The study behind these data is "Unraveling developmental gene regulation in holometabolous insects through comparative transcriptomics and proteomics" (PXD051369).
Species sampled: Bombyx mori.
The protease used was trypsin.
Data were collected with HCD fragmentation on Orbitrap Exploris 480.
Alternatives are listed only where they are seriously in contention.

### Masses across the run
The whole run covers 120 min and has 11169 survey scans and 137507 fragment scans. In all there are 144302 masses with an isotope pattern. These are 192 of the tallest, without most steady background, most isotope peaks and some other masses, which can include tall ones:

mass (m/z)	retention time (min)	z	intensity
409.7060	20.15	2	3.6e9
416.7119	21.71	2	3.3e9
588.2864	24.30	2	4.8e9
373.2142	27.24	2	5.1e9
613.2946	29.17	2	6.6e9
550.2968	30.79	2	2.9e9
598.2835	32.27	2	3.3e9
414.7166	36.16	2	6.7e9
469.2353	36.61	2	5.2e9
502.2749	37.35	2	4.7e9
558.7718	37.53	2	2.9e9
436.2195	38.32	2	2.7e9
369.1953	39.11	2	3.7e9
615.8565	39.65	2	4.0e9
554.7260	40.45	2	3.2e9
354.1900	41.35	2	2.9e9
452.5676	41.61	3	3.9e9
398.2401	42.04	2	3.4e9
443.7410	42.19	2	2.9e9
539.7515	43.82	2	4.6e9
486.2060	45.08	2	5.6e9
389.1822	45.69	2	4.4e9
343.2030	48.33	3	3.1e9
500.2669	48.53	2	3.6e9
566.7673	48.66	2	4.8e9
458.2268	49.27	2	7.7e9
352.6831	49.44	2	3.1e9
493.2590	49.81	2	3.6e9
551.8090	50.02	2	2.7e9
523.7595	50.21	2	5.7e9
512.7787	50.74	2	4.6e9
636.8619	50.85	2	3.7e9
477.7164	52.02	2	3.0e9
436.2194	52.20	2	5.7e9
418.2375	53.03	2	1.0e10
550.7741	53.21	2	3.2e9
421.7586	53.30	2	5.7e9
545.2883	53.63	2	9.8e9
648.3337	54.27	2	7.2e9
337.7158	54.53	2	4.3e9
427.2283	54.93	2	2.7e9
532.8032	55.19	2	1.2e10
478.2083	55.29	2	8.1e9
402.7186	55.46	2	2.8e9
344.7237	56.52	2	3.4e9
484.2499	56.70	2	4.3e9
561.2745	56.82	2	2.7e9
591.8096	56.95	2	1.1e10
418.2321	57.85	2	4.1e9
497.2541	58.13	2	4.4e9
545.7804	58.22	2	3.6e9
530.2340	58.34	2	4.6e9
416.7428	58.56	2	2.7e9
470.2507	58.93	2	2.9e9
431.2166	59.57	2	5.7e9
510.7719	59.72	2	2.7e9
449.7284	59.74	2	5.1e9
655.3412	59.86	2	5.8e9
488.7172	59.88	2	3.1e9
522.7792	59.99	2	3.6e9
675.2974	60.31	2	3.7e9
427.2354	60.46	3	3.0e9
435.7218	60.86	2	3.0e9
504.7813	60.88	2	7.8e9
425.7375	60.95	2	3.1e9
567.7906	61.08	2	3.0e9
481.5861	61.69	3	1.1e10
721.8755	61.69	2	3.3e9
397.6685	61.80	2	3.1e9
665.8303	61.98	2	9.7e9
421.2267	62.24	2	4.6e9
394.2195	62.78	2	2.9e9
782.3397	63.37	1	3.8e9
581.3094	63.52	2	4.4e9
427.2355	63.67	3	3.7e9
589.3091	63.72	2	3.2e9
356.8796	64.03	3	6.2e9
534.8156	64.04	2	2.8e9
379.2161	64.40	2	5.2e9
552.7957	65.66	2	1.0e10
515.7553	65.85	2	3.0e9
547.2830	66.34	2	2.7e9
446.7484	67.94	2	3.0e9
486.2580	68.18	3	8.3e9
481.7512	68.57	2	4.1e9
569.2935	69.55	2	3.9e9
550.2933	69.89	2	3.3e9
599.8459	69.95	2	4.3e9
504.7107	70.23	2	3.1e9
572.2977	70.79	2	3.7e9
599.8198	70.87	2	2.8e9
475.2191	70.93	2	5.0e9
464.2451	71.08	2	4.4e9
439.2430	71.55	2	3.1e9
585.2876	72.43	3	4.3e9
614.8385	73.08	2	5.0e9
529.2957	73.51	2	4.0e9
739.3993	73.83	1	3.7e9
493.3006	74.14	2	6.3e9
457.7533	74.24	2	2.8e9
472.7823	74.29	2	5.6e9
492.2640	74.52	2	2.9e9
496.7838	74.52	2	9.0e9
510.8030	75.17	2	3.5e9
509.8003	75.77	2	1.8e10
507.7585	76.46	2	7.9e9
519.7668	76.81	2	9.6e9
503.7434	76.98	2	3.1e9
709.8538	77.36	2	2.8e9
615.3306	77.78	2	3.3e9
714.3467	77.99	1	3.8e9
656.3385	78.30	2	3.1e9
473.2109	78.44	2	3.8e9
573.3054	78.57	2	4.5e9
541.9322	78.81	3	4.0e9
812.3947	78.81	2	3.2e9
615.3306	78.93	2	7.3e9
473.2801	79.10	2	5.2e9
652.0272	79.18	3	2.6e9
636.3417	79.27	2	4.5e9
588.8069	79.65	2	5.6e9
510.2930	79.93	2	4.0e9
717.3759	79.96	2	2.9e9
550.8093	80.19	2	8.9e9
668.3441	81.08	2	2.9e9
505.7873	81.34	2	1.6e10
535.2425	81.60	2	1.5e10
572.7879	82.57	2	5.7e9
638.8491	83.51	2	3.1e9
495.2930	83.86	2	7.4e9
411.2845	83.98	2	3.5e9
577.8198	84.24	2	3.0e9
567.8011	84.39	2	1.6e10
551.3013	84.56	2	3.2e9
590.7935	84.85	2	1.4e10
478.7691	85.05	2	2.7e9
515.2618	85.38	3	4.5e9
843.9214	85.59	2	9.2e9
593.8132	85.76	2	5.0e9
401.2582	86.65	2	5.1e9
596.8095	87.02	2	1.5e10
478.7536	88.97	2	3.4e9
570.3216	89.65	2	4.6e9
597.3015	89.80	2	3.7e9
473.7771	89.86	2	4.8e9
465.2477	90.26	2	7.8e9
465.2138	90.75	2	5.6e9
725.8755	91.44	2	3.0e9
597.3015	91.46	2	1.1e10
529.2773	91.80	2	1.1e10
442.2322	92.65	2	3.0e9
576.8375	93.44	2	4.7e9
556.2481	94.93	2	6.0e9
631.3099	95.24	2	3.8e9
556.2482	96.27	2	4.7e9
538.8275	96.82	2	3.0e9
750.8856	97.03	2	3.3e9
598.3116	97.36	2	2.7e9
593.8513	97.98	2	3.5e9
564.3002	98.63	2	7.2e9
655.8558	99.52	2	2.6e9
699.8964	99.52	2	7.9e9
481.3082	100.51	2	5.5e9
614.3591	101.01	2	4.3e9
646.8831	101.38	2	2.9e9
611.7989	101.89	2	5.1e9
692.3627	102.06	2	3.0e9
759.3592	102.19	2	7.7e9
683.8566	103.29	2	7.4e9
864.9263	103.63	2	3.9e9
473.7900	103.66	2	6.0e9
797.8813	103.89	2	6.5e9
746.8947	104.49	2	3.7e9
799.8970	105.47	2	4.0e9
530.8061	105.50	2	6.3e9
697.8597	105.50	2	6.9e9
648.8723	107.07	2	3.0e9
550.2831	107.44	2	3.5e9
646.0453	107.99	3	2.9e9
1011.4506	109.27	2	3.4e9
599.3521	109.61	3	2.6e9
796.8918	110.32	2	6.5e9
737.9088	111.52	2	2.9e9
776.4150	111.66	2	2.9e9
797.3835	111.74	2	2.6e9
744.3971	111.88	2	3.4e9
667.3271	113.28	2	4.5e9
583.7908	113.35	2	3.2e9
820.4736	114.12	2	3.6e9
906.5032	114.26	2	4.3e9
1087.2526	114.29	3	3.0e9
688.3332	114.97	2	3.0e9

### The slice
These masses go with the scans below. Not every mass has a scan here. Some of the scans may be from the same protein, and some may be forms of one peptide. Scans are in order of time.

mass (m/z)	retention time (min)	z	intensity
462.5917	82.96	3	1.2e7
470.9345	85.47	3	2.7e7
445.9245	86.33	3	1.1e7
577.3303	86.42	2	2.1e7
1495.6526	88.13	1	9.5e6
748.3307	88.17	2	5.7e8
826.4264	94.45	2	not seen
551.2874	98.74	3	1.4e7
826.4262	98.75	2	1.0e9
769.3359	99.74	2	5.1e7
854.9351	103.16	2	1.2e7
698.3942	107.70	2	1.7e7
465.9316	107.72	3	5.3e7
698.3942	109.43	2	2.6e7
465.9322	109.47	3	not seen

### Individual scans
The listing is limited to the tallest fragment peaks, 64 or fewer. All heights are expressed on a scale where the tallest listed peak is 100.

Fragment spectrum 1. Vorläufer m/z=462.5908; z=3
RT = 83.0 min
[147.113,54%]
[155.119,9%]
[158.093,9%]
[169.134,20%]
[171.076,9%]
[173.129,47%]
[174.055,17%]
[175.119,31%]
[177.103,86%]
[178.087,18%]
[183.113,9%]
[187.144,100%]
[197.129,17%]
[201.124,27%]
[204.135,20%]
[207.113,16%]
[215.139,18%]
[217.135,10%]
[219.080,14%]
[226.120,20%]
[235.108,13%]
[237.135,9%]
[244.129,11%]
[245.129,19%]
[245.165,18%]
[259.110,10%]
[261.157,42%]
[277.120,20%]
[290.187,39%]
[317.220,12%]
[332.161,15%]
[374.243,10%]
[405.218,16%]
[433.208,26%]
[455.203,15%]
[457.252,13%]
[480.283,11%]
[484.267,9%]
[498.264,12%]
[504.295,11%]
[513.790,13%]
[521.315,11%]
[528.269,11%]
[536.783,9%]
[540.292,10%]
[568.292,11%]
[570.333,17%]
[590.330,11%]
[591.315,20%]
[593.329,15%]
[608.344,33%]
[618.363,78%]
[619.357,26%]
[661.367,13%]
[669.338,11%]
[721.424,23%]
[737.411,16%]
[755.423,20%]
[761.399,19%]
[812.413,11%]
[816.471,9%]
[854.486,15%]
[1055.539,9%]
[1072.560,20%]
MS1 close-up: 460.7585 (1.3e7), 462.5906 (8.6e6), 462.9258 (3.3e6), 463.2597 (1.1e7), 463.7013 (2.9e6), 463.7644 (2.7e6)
Putative IDs:
#1 VTIW[+31.9898]VHPFINK 0.90
Protein: Uncharacterized protein (A0A8R1WG29)
Ions assigned: 147.113 [y1] | 173.129 [a2] | 183.113 [b2-H2O] | 201.124 [b2] | 244.129 [y2-NH3] | 261.157 [y2] | 374.243 [y3] | 433.208 [internal TIW[+31.9898]] | 455.203 [internal W[+31.9898]VH] | 521.315 [y4] | 528.269 [y8-NH3^2] | 536.783 [y8^2] | 568.292 [internal IW[+31.9898]VH] | 593.329 [y9^2] | 618.363 [y5] | 755.423 [y6] | 854.486 [y7] | 1055.539 [y8-NH3] | 1072.560 [y8]

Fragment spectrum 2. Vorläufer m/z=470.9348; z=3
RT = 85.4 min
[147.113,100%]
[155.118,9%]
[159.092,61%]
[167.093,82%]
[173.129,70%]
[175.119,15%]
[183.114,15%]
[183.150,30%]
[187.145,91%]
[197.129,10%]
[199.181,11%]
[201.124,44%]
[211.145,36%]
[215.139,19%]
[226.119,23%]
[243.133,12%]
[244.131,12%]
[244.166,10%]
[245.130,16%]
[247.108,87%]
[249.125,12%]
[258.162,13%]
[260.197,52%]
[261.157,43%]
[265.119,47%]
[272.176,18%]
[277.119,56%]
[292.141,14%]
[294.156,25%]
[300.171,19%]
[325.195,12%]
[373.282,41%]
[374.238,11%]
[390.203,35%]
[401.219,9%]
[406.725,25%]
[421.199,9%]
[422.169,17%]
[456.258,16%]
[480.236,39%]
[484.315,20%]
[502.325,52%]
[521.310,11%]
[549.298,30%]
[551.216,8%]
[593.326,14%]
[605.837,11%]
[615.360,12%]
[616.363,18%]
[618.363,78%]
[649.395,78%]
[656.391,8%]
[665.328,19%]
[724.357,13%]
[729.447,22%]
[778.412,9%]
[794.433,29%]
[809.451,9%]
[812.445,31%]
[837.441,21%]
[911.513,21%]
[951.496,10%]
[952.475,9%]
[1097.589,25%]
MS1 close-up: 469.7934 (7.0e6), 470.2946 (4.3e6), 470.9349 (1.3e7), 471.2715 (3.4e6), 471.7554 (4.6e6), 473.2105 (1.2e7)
Compared with scan 1, the neutral mass is about 25.03 Da heavier. The peaks in common include scan 1's b2, y1, y2, y3, y4 and y5. Shifted by that mass, divided by the ion's charge: scan 1's y8 to 1097.589, y8^2 to 549.298, y9^2 to 605.837.
Putative IDs:
#1 VTIWVH[+57.0215]PFINK 0.90
Protein: Uncharacterized protein (A0A8R1WG29)
Ions assigned: 147.113 [y1] | 159.092 [imm(W)] | 173.129 [a2] | 183.114 [b2-H2O] | 201.124 [b2] | 244.131 [y2-NH3] | 261.157 [y2] | 374.238 [y3] | 401.219 [internal TIW] | 406.725 [y6^2] | 456.258 [y7^2] | 480.236 [internal WVH[+57.0215]] | 521.310 [y4] | 549.298 [y8^2] | 605.837 [y9^2] | 618.363 [y5] | 812.445 [y6] | 911.513 [y7] | 1097.589 [y8]

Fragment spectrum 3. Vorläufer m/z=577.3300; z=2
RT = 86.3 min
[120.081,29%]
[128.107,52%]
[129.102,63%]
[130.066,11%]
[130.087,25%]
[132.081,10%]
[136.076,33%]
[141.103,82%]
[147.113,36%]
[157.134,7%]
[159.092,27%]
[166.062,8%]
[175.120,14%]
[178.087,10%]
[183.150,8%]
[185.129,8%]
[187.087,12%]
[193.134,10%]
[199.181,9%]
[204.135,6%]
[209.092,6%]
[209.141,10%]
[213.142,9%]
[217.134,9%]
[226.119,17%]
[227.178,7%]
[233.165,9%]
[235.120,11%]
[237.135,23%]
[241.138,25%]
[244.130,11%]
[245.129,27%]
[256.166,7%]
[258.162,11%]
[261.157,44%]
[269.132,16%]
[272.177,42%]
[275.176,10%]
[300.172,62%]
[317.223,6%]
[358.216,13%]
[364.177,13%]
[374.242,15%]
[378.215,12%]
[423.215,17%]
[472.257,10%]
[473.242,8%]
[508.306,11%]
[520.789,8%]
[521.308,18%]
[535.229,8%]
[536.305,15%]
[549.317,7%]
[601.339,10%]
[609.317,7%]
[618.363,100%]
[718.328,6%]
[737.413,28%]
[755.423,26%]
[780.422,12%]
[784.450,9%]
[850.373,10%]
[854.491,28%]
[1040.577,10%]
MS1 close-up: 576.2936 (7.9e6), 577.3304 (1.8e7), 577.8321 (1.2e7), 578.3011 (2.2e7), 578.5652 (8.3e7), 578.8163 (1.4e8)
Compared with scan 2, the neutral mass is about 257.14 Da lighter. Recurring here: that scan's y1, y2, y3, y4 and y5.
Putative IDs:
#1 IWVHPFINK 0.99
Protein: Uncharacterized protein (A0A8R1WG29)
Ions assigned: 120.081 [imm(F)] | 129.102 [y1-H2O] | 130.087 [y1-NH3] | 147.113 [y1] | 159.092 [imm(W)] | 209.141 [internal VH-CO] | 217.134 [internal PF-CO] | 235.120 [internal HP] | 237.135 [internal VH] | 244.130 [y2-NH3] | 245.129 [internal PF] | 261.157 [y2] | 272.177 [a2] | 300.172 [b2] | 358.216 [internal PFI] | 374.242 [y3] | 378.215 [y6^2] | 423.215 [internal WVH] | 472.257 [internal PFIN] | 508.306 [a4] | 520.789 [y8^2] | 521.308 [y4] | 536.305 [b4] | 601.339 [y5-NH3] | 618.363 [y5] | 755.423 [y6] | 780.422 [b6] | 854.491 [y7] | 1040.577 [y8]

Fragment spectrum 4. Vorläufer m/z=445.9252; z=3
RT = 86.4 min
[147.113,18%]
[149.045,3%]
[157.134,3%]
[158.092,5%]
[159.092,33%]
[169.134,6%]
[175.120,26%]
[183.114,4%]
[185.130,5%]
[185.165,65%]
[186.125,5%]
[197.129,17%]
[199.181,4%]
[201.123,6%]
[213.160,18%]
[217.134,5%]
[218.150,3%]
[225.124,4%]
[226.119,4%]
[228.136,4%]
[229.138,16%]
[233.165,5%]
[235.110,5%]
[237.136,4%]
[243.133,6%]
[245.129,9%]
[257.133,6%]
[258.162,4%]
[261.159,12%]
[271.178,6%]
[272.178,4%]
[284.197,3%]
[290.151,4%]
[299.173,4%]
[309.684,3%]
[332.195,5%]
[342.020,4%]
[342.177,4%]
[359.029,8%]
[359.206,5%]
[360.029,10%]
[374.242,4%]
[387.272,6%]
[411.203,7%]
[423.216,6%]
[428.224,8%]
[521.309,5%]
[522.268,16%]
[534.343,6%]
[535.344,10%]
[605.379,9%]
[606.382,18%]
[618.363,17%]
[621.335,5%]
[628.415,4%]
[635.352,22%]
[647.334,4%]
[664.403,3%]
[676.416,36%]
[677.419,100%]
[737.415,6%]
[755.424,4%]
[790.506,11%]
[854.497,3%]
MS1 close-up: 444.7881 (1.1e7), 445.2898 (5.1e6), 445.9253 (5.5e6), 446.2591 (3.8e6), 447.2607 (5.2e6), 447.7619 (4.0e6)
Compared with scan 2, this peptide measures about 75.03 Da lighter. Shared peaks include scan 2's y1, y2, y3, y4 and y5.
Putative IDs:
#1 VT[-18.0106]IWVHPFINK 0.60
Protein: Uncharacterized protein (A0A8R1WG29), if the peptide is right
Ions assigned: 147.113 [y1] | 159.092 [imm(W)] | 183.114 [b2] | 261.159 [y2] | 309.684 [y5^2] | 374.242 [y3] | 521.309 [y4] | 618.363 [y5] | 755.424 [y6] | 854.497 [y7]

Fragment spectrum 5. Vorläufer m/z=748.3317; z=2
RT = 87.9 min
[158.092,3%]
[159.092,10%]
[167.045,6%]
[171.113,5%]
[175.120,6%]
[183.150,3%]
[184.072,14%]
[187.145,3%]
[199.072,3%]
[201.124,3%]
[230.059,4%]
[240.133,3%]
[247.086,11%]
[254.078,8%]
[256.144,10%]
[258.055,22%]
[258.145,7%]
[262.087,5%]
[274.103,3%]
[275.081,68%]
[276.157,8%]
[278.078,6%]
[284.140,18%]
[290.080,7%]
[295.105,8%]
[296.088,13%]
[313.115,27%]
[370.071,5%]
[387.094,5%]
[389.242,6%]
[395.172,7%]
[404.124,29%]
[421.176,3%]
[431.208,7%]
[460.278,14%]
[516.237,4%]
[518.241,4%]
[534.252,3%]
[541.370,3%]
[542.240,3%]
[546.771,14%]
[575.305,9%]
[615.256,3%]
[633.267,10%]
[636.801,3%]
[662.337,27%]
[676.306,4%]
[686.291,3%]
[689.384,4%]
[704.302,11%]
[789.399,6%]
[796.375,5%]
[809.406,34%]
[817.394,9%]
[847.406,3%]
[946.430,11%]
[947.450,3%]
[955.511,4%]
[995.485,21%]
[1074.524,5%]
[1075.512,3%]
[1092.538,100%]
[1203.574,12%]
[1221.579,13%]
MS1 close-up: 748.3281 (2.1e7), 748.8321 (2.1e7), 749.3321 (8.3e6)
Putative IDs:
#1 NC[+57.0215]EPWFSDALEK 0.99
Protein: Uncharacterized protein (A0A8R1WG29)
Ions assigned: 159.092 [imm(W)] | 247.086 [a2] | 256.144 [internal PW-CO] | 258.055 [b2-NH3] | 258.145 [y2-H2O] | 262.087 [internal C[+57.0215]E-CO] | 274.103 [internal SDA] | 275.081 [b2] | 276.157 [y2] | 284.140 [internal PW] | 290.080 [internal C[+57.0215]E] | 387.094 [b3-NH3] | 389.242 [y3] | 404.124 [b3] | 421.176 [internal FSDA] | 431.208 [internal PWF] | 460.278 [y4] | 518.241 [internal PWFS] | 546.771 [y9^2] | 575.305 [y5] | 633.267 [internal PWFSD] | 662.337 [y6] | 704.302 [internal PWFSDA] | 809.406 [y7] | 995.485 [y8] | 1074.524 [y9-H2O] | 1075.512 [y9-NH3] | 1092.538 [y9] | 1203.574 [y10-H2O] | 1221.579 [y10]

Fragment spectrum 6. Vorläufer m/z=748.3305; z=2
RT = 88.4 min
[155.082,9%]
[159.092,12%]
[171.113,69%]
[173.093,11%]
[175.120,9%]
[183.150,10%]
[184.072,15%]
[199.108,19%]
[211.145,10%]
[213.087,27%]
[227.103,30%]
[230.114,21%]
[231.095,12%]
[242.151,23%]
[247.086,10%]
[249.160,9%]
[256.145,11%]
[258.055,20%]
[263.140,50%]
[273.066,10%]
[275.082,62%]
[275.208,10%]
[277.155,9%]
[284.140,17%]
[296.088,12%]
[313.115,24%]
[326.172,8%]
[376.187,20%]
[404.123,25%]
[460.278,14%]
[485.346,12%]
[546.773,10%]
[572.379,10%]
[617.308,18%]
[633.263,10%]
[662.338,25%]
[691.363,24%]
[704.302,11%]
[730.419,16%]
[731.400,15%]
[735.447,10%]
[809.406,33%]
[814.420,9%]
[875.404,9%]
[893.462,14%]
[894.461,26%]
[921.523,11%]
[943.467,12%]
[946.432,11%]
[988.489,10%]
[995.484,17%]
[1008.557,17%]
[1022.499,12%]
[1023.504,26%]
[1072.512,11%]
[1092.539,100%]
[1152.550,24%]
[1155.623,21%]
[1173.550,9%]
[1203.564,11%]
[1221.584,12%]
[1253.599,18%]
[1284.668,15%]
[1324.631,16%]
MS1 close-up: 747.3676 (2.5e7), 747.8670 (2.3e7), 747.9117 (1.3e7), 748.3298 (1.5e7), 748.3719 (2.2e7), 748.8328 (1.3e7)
Same precursor as scan 5. The peaks in common include scan 5's b3, y4, y6, y7, y8, y9, y9^2 and y10.
Putative IDs:
#1 NC[+57.0215]EPWFSDALEK 0.99
Protein: Uncharacterized protein (A0A8R1WG29)
Ions assigned: 159.092 [imm(W)] | 247.086 [a2] | 258.055 [b2-NH3] | 275.082 [b2] | 404.123 [b3] | 460.278 [y4] | 546.773 [y9^2] | 662.338 [y6] | 704.302 [internal PWFSDA] | 809.406 [y7] | 995.484 [y8] | 1092.539 [y9] | 1203.564 [y10-H2O] | 1221.584 [y10]

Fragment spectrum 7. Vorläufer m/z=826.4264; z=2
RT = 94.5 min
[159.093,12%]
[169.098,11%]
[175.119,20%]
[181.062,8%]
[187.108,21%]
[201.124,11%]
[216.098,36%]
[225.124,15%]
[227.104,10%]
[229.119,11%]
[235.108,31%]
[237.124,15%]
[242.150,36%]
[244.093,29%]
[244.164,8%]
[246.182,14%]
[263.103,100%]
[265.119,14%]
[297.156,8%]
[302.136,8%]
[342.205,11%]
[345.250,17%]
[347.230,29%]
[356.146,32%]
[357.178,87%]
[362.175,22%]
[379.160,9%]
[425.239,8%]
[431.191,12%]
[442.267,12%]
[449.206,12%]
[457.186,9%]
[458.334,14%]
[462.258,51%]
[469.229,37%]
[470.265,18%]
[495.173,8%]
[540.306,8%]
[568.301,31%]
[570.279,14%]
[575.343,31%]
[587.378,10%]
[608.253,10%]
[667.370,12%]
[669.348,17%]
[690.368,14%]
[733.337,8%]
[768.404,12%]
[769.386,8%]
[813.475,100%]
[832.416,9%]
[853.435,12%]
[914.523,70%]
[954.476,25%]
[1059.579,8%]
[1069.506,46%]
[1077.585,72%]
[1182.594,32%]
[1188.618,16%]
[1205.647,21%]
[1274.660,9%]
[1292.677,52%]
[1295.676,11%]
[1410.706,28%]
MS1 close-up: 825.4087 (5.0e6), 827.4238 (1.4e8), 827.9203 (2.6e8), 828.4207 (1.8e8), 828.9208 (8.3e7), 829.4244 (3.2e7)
Putative IDs:
#1 IQDLIDTYDIDSLK 0.99
Protein: Uncharacterized protein (A0A8R1WG29)
Ions assigned: 225.124 [b2-NH3] | 242.150 [b2] | 342.205 [internal DLI] | 347.230 [y3] | 357.178 [b3] | 442.267 [a4] | 462.258 [y4] | 469.229 [y8-NH3^2] | 470.265 [b4] | 495.173 [internal DTYD] | 575.343 [y5] | 690.368 [y6] | 853.435 [y7] | 954.476 [y8] | 1069.506 [y9] | 1182.594 [y10] | 1295.676 [y11] | 1410.706 [y12]

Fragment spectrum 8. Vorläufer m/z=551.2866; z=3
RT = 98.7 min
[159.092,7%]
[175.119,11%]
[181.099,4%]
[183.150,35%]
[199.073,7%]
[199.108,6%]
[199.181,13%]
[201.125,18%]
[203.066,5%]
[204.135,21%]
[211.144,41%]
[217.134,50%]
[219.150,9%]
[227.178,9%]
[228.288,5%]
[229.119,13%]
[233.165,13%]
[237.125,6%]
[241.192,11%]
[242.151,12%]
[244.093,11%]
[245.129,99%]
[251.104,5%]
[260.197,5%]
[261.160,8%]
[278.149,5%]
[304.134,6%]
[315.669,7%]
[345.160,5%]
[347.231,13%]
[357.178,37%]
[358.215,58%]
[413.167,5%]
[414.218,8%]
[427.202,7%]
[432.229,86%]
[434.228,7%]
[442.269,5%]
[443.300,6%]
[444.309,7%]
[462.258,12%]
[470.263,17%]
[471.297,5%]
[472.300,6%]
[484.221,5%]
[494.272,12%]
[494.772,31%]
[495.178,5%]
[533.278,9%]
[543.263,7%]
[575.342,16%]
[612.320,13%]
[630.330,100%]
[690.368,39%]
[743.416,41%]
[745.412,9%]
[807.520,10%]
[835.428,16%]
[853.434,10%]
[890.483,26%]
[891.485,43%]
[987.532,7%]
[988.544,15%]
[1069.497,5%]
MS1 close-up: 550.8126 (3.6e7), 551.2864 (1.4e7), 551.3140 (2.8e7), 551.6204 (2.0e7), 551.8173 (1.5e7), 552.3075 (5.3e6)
Same neutral mass as scan 7, at another charge, but 4 min later. Recurring here: that scan's b2, b3, b4, y3, y4, y5, y6 and y7.
Putative IDs:
#1 IQDLIDTYDIDSLK 0.99
Protein: Uncharacterized protein (A0A8R1WG29)
Ions assigned: 242.151 [b2] | 260.197 [y2] | 347.231 [y3] | 357.178 [b3] | 442.269 [a4] | 462.258 [y4] | 470.263 [b4] | 575.342 [y5] | 690.368 [y6] | 835.428 [y7-H2O] | 853.434 [y7]
Apparently also in the isolation window: LPFLPTPMGK, charge 2, m/z 550.81; its peaks: 204.135 [y2] | 211.144 [b2] | 358.215 [b3] | 432.229 [y4] | 471.297 [b4] | 533.278 [y5] | 630.330 [y6] | 743.416 [y7] | 890.483 [y8] | 987.532 [y9]

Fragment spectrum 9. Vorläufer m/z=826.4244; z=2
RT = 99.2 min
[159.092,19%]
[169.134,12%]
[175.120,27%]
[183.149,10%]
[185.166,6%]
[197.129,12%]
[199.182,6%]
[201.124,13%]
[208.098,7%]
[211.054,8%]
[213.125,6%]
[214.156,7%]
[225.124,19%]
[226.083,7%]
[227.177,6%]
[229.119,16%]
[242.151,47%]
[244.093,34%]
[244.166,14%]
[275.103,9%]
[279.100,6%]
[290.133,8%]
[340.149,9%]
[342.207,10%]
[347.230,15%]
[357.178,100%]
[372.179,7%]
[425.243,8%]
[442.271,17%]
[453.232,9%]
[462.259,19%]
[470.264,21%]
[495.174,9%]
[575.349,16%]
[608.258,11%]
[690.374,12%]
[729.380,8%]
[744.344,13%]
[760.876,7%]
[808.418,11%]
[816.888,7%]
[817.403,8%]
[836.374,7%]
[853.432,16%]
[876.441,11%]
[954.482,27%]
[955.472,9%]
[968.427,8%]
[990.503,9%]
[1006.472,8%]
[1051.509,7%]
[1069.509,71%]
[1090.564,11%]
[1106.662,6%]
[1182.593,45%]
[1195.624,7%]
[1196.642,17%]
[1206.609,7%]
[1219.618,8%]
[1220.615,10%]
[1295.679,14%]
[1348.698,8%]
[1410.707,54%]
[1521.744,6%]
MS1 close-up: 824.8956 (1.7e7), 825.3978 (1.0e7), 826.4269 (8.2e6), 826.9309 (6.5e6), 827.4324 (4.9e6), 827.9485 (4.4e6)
Same neutral mass as scan 8, in a different charge state and at about the same time. Shared peaks include scan 8's b2, b3, b4, y3, y4, y6 and y7.
Putative IDs:
#1 IQDLIDTYDIDSLK 0.99
Protein: Uncharacterized protein (A0A8R1WG29)
Ions assigned: 199.182 [internal LI-CO] | 201.124 [internal SL] | 214.156 [a2] | 225.124 [b2-NH3] | 227.177 [internal LI] | 229.119 [internal DL] | 242.151 [b2] | 244.093 [internal QD] | 279.100 [internal YD] | 340.149 [b3-NH3] | 342.207 [internal DLI] | 347.230 [y3] | 357.178 [b3] | 442.271 [a4] | 453.232 [b4-NH3] | 462.259 [y4] | 470.264 [b4] | 495.174 [internal DTYD] | 690.374 [y6] | 760.876 [y13-H2O^2] | 853.432 [y7] | 954.482 [y8] | 1069.509 [y9] | 1182.593 [y10] | 1295.679 [y11] | 1410.707 [y12] | 1521.744 [y13-NH3]

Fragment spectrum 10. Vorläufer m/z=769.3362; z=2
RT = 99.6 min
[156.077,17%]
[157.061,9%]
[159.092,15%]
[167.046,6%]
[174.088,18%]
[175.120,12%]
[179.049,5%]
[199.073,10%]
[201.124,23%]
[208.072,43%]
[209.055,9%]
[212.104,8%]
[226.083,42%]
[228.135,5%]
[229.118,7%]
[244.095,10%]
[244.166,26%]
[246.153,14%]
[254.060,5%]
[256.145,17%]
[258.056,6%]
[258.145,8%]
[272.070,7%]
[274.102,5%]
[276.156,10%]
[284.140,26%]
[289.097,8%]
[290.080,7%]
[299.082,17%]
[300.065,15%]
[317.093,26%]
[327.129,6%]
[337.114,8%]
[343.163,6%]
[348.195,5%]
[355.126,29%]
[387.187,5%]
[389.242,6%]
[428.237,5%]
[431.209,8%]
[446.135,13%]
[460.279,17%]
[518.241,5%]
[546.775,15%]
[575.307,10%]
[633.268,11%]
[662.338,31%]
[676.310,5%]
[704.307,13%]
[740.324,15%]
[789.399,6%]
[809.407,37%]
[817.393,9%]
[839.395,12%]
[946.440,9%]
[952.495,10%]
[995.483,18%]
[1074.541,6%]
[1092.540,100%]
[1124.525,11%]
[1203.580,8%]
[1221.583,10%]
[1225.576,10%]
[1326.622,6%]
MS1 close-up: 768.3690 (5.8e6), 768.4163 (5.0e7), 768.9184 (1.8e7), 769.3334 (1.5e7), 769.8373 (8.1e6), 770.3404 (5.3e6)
Compared with scan 5, this peptide measures about 42.01 Da heavier. Recurring here: scan 5's y4, y5, y6, y7, y8, y9, y9^2 and y10. Shifted by that mass: that scan's b2 to 317.093, b3 to 446.135.
Putative IDs:
#1 [+42.0106]-NC[+57.0215]EPWFSDALEK 0.85
Protein: Uncharacterized protein (A0A8R1WG29)
Ions assigned: 157.061 [b1] | 159.092 [imm(W)] | 256.145 [internal PW-CO] | 258.145 [y2-H2O] | 272.070 [internal C[+57.0215]E-H2O] | 274.102 [internal SDA] | 276.156 [y2] | 284.140 [internal PW] | 289.097 [a2] | 290.080 [internal C[+57.0215]E] | 299.082 [b2-H2O] | 300.065 [b2-NH3] | 317.093 [b2] | 387.187 [internal SDAL] | 389.242 [y3] | 431.209 [internal PWF] | 446.135 [b3] | 460.279 [y4] | 518.241 [internal PWFS] | 546.775 [y9^2] | 575.307 [y5] | 633.268 [internal PWFSD] | 662.338 [y6] | 704.307 [internal PWFSDA] | 809.407 [y7] | 995.483 [y8] | 1092.540 [y9] | 1203.580 [y10-H2O] | 1221.583 [y10]

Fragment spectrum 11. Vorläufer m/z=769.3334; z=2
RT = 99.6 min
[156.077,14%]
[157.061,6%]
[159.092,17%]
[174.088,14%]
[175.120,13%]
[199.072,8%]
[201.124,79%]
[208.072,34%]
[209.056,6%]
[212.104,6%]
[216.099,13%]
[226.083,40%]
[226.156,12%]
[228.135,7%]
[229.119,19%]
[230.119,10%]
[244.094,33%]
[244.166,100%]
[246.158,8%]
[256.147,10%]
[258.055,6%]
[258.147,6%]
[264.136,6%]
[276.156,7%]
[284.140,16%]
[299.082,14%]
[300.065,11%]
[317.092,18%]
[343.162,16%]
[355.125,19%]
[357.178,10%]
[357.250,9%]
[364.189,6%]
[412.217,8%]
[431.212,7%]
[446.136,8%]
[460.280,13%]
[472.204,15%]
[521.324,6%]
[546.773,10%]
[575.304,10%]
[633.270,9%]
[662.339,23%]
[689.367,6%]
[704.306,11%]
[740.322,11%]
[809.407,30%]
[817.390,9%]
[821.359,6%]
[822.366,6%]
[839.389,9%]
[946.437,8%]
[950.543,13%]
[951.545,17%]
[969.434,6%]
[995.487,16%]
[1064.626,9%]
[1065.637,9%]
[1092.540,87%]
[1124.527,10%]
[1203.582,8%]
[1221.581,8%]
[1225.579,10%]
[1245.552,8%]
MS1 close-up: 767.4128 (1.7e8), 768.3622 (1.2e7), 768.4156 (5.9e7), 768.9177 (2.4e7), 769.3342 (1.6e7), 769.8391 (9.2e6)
The same precursor as scan 10 and at about the same time. Recurring here: scan 10's y4, y5, y6, y7, y8, y9, y9^2 and y10.
Putative IDs:
#1 [+42.0106]-NC[+57.0215]EPWFSDALEK 0.85
Protein: Uncharacterized protein (A0A8R1WG29)
Ions assigned: 157.061 [b1] | 159.092 [imm(W)] | 258.147 [y2-H2O] | 276.156 [y2] | 299.082 [b2-H2O] | 300.065 [b2-NH3] | 317.092 [b2] | 431.212 [internal PWF] | 446.136 [b3] | 460.280 [y4] | 546.773 [y9^2] | 575.304 [y5] | 633.270 [internal PWFSD] | 662.339 [y6] | 704.306 [internal PWFSDA] | 809.407 [y7] | 995.487 [y8] | 1092.540 [y9] | 1203.582 [y10-H2O] | 1221.581 [y10]

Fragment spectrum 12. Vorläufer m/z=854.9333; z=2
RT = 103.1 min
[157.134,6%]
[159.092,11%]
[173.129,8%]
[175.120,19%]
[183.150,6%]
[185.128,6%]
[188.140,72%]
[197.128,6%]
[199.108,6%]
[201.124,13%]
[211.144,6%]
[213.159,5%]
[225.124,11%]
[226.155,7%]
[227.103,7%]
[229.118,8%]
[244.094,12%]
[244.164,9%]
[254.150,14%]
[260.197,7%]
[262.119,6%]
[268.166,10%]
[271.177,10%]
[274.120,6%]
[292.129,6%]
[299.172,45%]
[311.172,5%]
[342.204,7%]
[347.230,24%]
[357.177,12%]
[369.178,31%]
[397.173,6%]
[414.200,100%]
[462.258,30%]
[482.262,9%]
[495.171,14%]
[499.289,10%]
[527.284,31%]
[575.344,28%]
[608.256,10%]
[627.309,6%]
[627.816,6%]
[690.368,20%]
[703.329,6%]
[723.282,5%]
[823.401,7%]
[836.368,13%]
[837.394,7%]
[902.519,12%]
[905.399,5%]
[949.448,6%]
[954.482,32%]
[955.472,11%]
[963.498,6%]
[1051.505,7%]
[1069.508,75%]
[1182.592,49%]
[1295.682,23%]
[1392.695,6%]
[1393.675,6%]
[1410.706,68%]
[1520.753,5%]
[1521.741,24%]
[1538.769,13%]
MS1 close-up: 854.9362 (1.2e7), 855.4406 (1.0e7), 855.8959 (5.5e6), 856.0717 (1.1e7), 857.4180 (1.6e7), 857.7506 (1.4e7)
Relative to scan 7, this peptide measures about 57.01 Da heavier. Recurring here: scan 7's y4, y5, y6, y8, y9, y10, y11 and y12. Moved by the same mass: scan 7's b2 to 299.172, b3 to 414.200, b4 to 527.284.
Putative IDs:
#1 [+57.0215]-IQDLIDTYDIDSLK 0.65
Protein: Uncharacterized protein (A0A8R1WG29), if the peptide is right
Ions assigned: 173.129 [internal SL-CO] | 201.124 [internal SL] | 229.118 [internal DL] | 244.094 [internal QD] | 260.197 [y2] | 271.177 [a2] | 299.172 [b2] | 342.204 [internal DLI] | 347.230 [y3] | 357.177 [internal QDL] | 397.173 [b3-NH3] | 414.200 [b3] | 462.258 [y4] | 495.171 [internal DTYD] | 499.289 [a4] | 527.284 [b4] | 575.344 [y5] | 690.368 [y6] | 954.482 [y8] | 1051.505 [y9-H2O] | 1069.508 [y9] | 1182.592 [y10] | 1295.682 [y11] | 1392.695 [y12-H2O] | 1393.675 [y12-NH3] | 1410.706 [y12] | 1520.753 [y13-H2O] | 1521.741 [y13-NH3] | 1538.769 [y13]

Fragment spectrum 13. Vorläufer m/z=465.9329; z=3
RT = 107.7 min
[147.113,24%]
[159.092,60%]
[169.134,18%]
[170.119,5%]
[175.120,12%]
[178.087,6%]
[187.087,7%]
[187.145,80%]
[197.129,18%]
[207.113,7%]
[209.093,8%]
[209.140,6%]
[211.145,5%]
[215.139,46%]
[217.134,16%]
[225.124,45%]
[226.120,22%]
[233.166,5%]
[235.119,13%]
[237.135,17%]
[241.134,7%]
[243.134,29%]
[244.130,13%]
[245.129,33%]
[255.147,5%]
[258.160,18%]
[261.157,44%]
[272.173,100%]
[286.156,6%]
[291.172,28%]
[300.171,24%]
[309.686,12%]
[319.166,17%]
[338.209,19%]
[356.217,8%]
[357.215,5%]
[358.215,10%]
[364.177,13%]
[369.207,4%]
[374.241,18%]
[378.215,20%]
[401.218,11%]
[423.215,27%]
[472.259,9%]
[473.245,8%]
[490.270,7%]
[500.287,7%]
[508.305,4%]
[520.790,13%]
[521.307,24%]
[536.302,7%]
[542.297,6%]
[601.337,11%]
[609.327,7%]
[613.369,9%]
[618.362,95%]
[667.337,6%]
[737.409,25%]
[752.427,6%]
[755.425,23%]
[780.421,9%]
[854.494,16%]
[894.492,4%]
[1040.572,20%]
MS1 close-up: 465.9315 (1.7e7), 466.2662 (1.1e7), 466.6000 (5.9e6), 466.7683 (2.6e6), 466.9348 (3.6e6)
Compared with scan 2, this peptide measures about 15.01 Da lighter. Recurring here: scan 2's y1, y2, y3, y4 and y5.
Putative IDs:
#1 [+42.0106]-VTIWVHPFINK 0.85
Protein: Uncharacterized protein (A0A8R1WG29)
Ions assigned: 147.113 [y1] | 159.092 [imm(W)] | 209.140 [internal VH-CO] | 215.139 [a2] | 217.134 [internal PF-CO] | 225.124 [b2-H2O] | 235.119 [internal HP] | 237.135 [internal VH] | 243.134 [b2] | 244.130 [y2-NH3] | 245.129 [internal PF] | 258.160 [internal WV-CO] | 261.157 [y2] | 286.156 [internal WV] | 300.171 [internal IW] | 309.686 [y5^2] | 338.209 [b3-H2O] | 356.217 [b3] | 357.215 [y3-NH3] | 358.215 [internal PFI] | 374.241 [y3] | 378.215 [y6^2] | 401.218 [internal TIW] | 423.215 [internal WVH] | 472.259 [internal PFIN] | 500.287 [internal TIWV] | 520.790 [y8^2] | 521.307 [y4] | 536.302 [internal IWVH] | 542.297 [b4] | 601.337 [y5-NH3] | 618.362 [y5] | 755.425 [y6] | 854.494 [y7] | 1040.572 [y8]

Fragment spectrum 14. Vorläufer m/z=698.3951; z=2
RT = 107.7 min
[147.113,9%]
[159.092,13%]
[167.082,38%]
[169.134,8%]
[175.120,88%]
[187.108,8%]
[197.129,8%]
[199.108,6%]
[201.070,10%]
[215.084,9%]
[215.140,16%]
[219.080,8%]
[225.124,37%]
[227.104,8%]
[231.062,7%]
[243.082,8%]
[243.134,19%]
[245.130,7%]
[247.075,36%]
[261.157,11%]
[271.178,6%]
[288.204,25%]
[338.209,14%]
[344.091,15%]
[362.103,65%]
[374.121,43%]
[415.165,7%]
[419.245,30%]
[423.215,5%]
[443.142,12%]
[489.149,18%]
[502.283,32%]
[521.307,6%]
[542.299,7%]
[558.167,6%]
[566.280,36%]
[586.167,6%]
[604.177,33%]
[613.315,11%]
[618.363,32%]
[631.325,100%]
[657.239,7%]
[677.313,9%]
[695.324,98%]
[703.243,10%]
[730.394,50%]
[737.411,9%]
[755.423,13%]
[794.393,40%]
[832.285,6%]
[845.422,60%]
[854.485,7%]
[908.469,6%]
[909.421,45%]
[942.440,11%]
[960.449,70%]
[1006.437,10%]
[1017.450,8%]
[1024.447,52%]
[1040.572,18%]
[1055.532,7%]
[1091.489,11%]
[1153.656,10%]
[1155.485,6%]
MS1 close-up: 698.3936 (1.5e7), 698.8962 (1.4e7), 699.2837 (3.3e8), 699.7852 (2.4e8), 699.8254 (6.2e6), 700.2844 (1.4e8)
Putative IDs:
#1 [+42.0106]-VTIWVHPFINK 0.35
Protein: Uncharacterized protein (A0A8R1WG29), if the peptide is right
Ions assigned: 147.113 [y1] | 159.092 [imm(W)] | 215.140 [a2] | 225.124 [b2-H2O] | 243.134 [b2] | 261.157 [y2] | 338.209 [b3-H2O] | 521.307 [y4] | 542.299 [b4] | 618.363 [y5] | 755.423 [y6] | 854.485 [y7] | 1040.572 [y8] | 1153.656 [y9]

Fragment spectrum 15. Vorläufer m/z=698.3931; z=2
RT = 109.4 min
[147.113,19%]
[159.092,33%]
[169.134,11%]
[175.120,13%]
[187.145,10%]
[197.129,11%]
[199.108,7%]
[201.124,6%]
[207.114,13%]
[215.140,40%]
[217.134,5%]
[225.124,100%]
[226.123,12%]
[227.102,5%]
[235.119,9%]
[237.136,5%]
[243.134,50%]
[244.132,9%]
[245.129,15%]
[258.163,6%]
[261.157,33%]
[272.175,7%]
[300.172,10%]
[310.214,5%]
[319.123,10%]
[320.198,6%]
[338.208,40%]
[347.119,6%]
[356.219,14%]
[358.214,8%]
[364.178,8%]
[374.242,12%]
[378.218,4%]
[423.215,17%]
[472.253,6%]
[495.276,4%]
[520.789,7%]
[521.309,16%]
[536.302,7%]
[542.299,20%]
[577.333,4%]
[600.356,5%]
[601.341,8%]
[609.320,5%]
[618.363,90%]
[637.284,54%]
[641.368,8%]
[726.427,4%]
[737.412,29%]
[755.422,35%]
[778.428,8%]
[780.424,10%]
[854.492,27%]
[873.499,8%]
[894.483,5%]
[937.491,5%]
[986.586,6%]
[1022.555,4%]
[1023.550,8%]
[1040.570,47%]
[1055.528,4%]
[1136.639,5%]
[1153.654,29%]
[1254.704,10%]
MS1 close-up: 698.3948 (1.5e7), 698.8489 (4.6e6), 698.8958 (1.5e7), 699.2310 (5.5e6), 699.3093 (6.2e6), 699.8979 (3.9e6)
Same neutral mass as scan 13, in a different charge state, but 2 min later. The peaks in common include scan 13's y3, y4, y5, y6, y6^2, y7, y8 and y8^2.
Putative IDs:
#1 [+42.0106]-VTIWVHPFINK 0.90
Protein: Uncharacterized protein (A0A8R1WG29)
Ions assigned: 147.113 [y1] | 159.092 [imm(W)] | 215.140 [a2] | 217.134 [internal PF-CO] | 225.124 [b2-H2O] | 235.119 [internal HP] | 237.136 [internal VH] | 243.134 [b2] | 244.132 [y2-NH3] | 245.129 [internal PF] | 261.157 [y2] | 272.175 [internal IW-CO] | 300.172 [internal IW] | 338.208 [b3-H2O] | 356.219 [b3] | 358.214 [internal PFI] | 374.242 [y3] | 378.218 [y6^2] | 423.215 [internal WVH] | 472.253 [internal PFIN] | 495.276 [internal HPFI] | 520.789 [y8^2] | 521.309 [y4] | 536.302 [internal IWVH] | 542.299 [b4] | 577.333 [y9^2] | 601.341 [y5-NH3] | 618.363 [y5] | 641.368 [b5] | 755.422 [y6] | 778.428 [b6] | 854.492 [y7] | 1022.555 [b8] | 1023.550 [y8-NH3] | 1040.570 [y8] | 1136.639 [y9-NH3] | 1153.654 [y9] | 1254.704 [y10]

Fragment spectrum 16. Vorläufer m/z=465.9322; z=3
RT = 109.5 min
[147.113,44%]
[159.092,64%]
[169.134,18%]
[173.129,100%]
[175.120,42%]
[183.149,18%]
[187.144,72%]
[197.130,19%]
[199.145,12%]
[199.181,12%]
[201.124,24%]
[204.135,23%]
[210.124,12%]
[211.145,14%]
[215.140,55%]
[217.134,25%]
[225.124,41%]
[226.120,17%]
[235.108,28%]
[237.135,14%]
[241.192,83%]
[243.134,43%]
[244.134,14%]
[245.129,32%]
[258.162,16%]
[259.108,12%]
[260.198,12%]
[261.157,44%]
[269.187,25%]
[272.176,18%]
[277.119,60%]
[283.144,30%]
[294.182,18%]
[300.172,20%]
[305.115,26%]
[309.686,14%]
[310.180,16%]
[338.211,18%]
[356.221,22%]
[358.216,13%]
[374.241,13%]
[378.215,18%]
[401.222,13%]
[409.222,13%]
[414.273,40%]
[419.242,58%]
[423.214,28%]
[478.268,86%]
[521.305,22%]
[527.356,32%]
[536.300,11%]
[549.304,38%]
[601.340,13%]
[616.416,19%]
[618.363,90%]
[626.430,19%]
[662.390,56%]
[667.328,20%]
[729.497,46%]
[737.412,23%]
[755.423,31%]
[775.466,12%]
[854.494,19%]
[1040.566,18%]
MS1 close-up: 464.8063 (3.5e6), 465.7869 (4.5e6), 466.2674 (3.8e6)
The same precursor as scan 13, but 2 min later. Recurring here: that scan's y3, y4, y5, y5^2, y6, y6^2, y7 and y8.
Putative IDs:
#1 [+42.0106]-VTIWVHPFINK 0.85
Protein: Uncharacterized protein (A0A8R1WG29)
Ions assigned: 147.113 [y1] | 159.092 [imm(W)] | 215.140 [a2] | 225.124 [b2-H2O] | 243.134 [b2] | 261.157 [y2] | 309.686 [y5^2] | 338.211 [b3-H2O] | 356.221 [b3] | 358.216 [internal PFI] | 374.241 [y3] | 378.215 [y6^2] | 401.222 [internal TIW] | 423.214 [internal WVH] | 521.305 [y4] | 536.300 [internal IWVH] | 601.340 [y5-NH3] | 618.363 [y5] | 755.423 [y6] | 854.494 [y7] | 1040.566 [y8]

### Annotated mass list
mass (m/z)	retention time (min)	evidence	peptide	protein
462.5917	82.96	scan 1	VTIW[+31.9898]VHPFINK	Uncharacterized protein (A0A8R1WG29)
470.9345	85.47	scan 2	VTIWVH[+57.0215]PFINK	Uncharacterized protein (A0A8R1WG29)
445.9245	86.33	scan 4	VT[-18.0106]IWVHPFINK (uncertain)	Uncharacterized protein (A0A8R1WG29), if the peptide is right
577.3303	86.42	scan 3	IWVHPFINK	Uncharacterized protein (A0A8R1WG29)
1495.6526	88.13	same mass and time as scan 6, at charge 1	NC[+57.0215]EPWFSDALEK	Uncharacterized protein (A0A8R1WG29)
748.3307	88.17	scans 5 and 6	NC[+57.0215]EPWFSDALEK	Uncharacterized protein (A0A8R1WG29)
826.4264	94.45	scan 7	IQDLIDTYDIDSLK	Uncharacterized protein (A0A8R1WG29)
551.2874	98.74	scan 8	IQDLIDTYDIDSLK	Uncharacterized protein (A0A8R1WG29)
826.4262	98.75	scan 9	IQDLIDTYDIDSLK	Uncharacterized protein (A0A8R1WG29)
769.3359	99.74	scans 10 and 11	[+42.0106]-NC[+57.0215]EPWFSDALEK	Uncharacterized protein (A0A8R1WG29)
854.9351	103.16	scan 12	[+57.0215]-IQDLIDTYDIDSLK (uncertain)	Uncharacterized protein (A0A8R1WG29), if the peptide is right
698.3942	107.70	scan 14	[+42.0106]-VTIWVHPFINK (only a guess)	Uncharacterized protein (A0A8R1WG29), if the peptide is right
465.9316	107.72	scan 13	[+42.0106]-VTIWVHPFINK	Uncharacterized protein (A0A8R1WG29)
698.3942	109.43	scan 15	[+42.0106]-VTIWVHPFINK	Uncharacterized protein (A0A8R1WG29)
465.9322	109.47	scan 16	[+42.0106]-VTIWVHPFINK	Uncharacterized protein (A0A8R1WG29)

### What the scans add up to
- Scans 1, 2, 3, 5, 6, 7, 8, 9, 10, 11, 13, 15 and 16: 4 peptides of Uncharacterized protein (A0A8R1WG29). These scans cover residues 296-318 and 359-372 of its 619 residues. Scans 4, 12 and 14 may belong here too.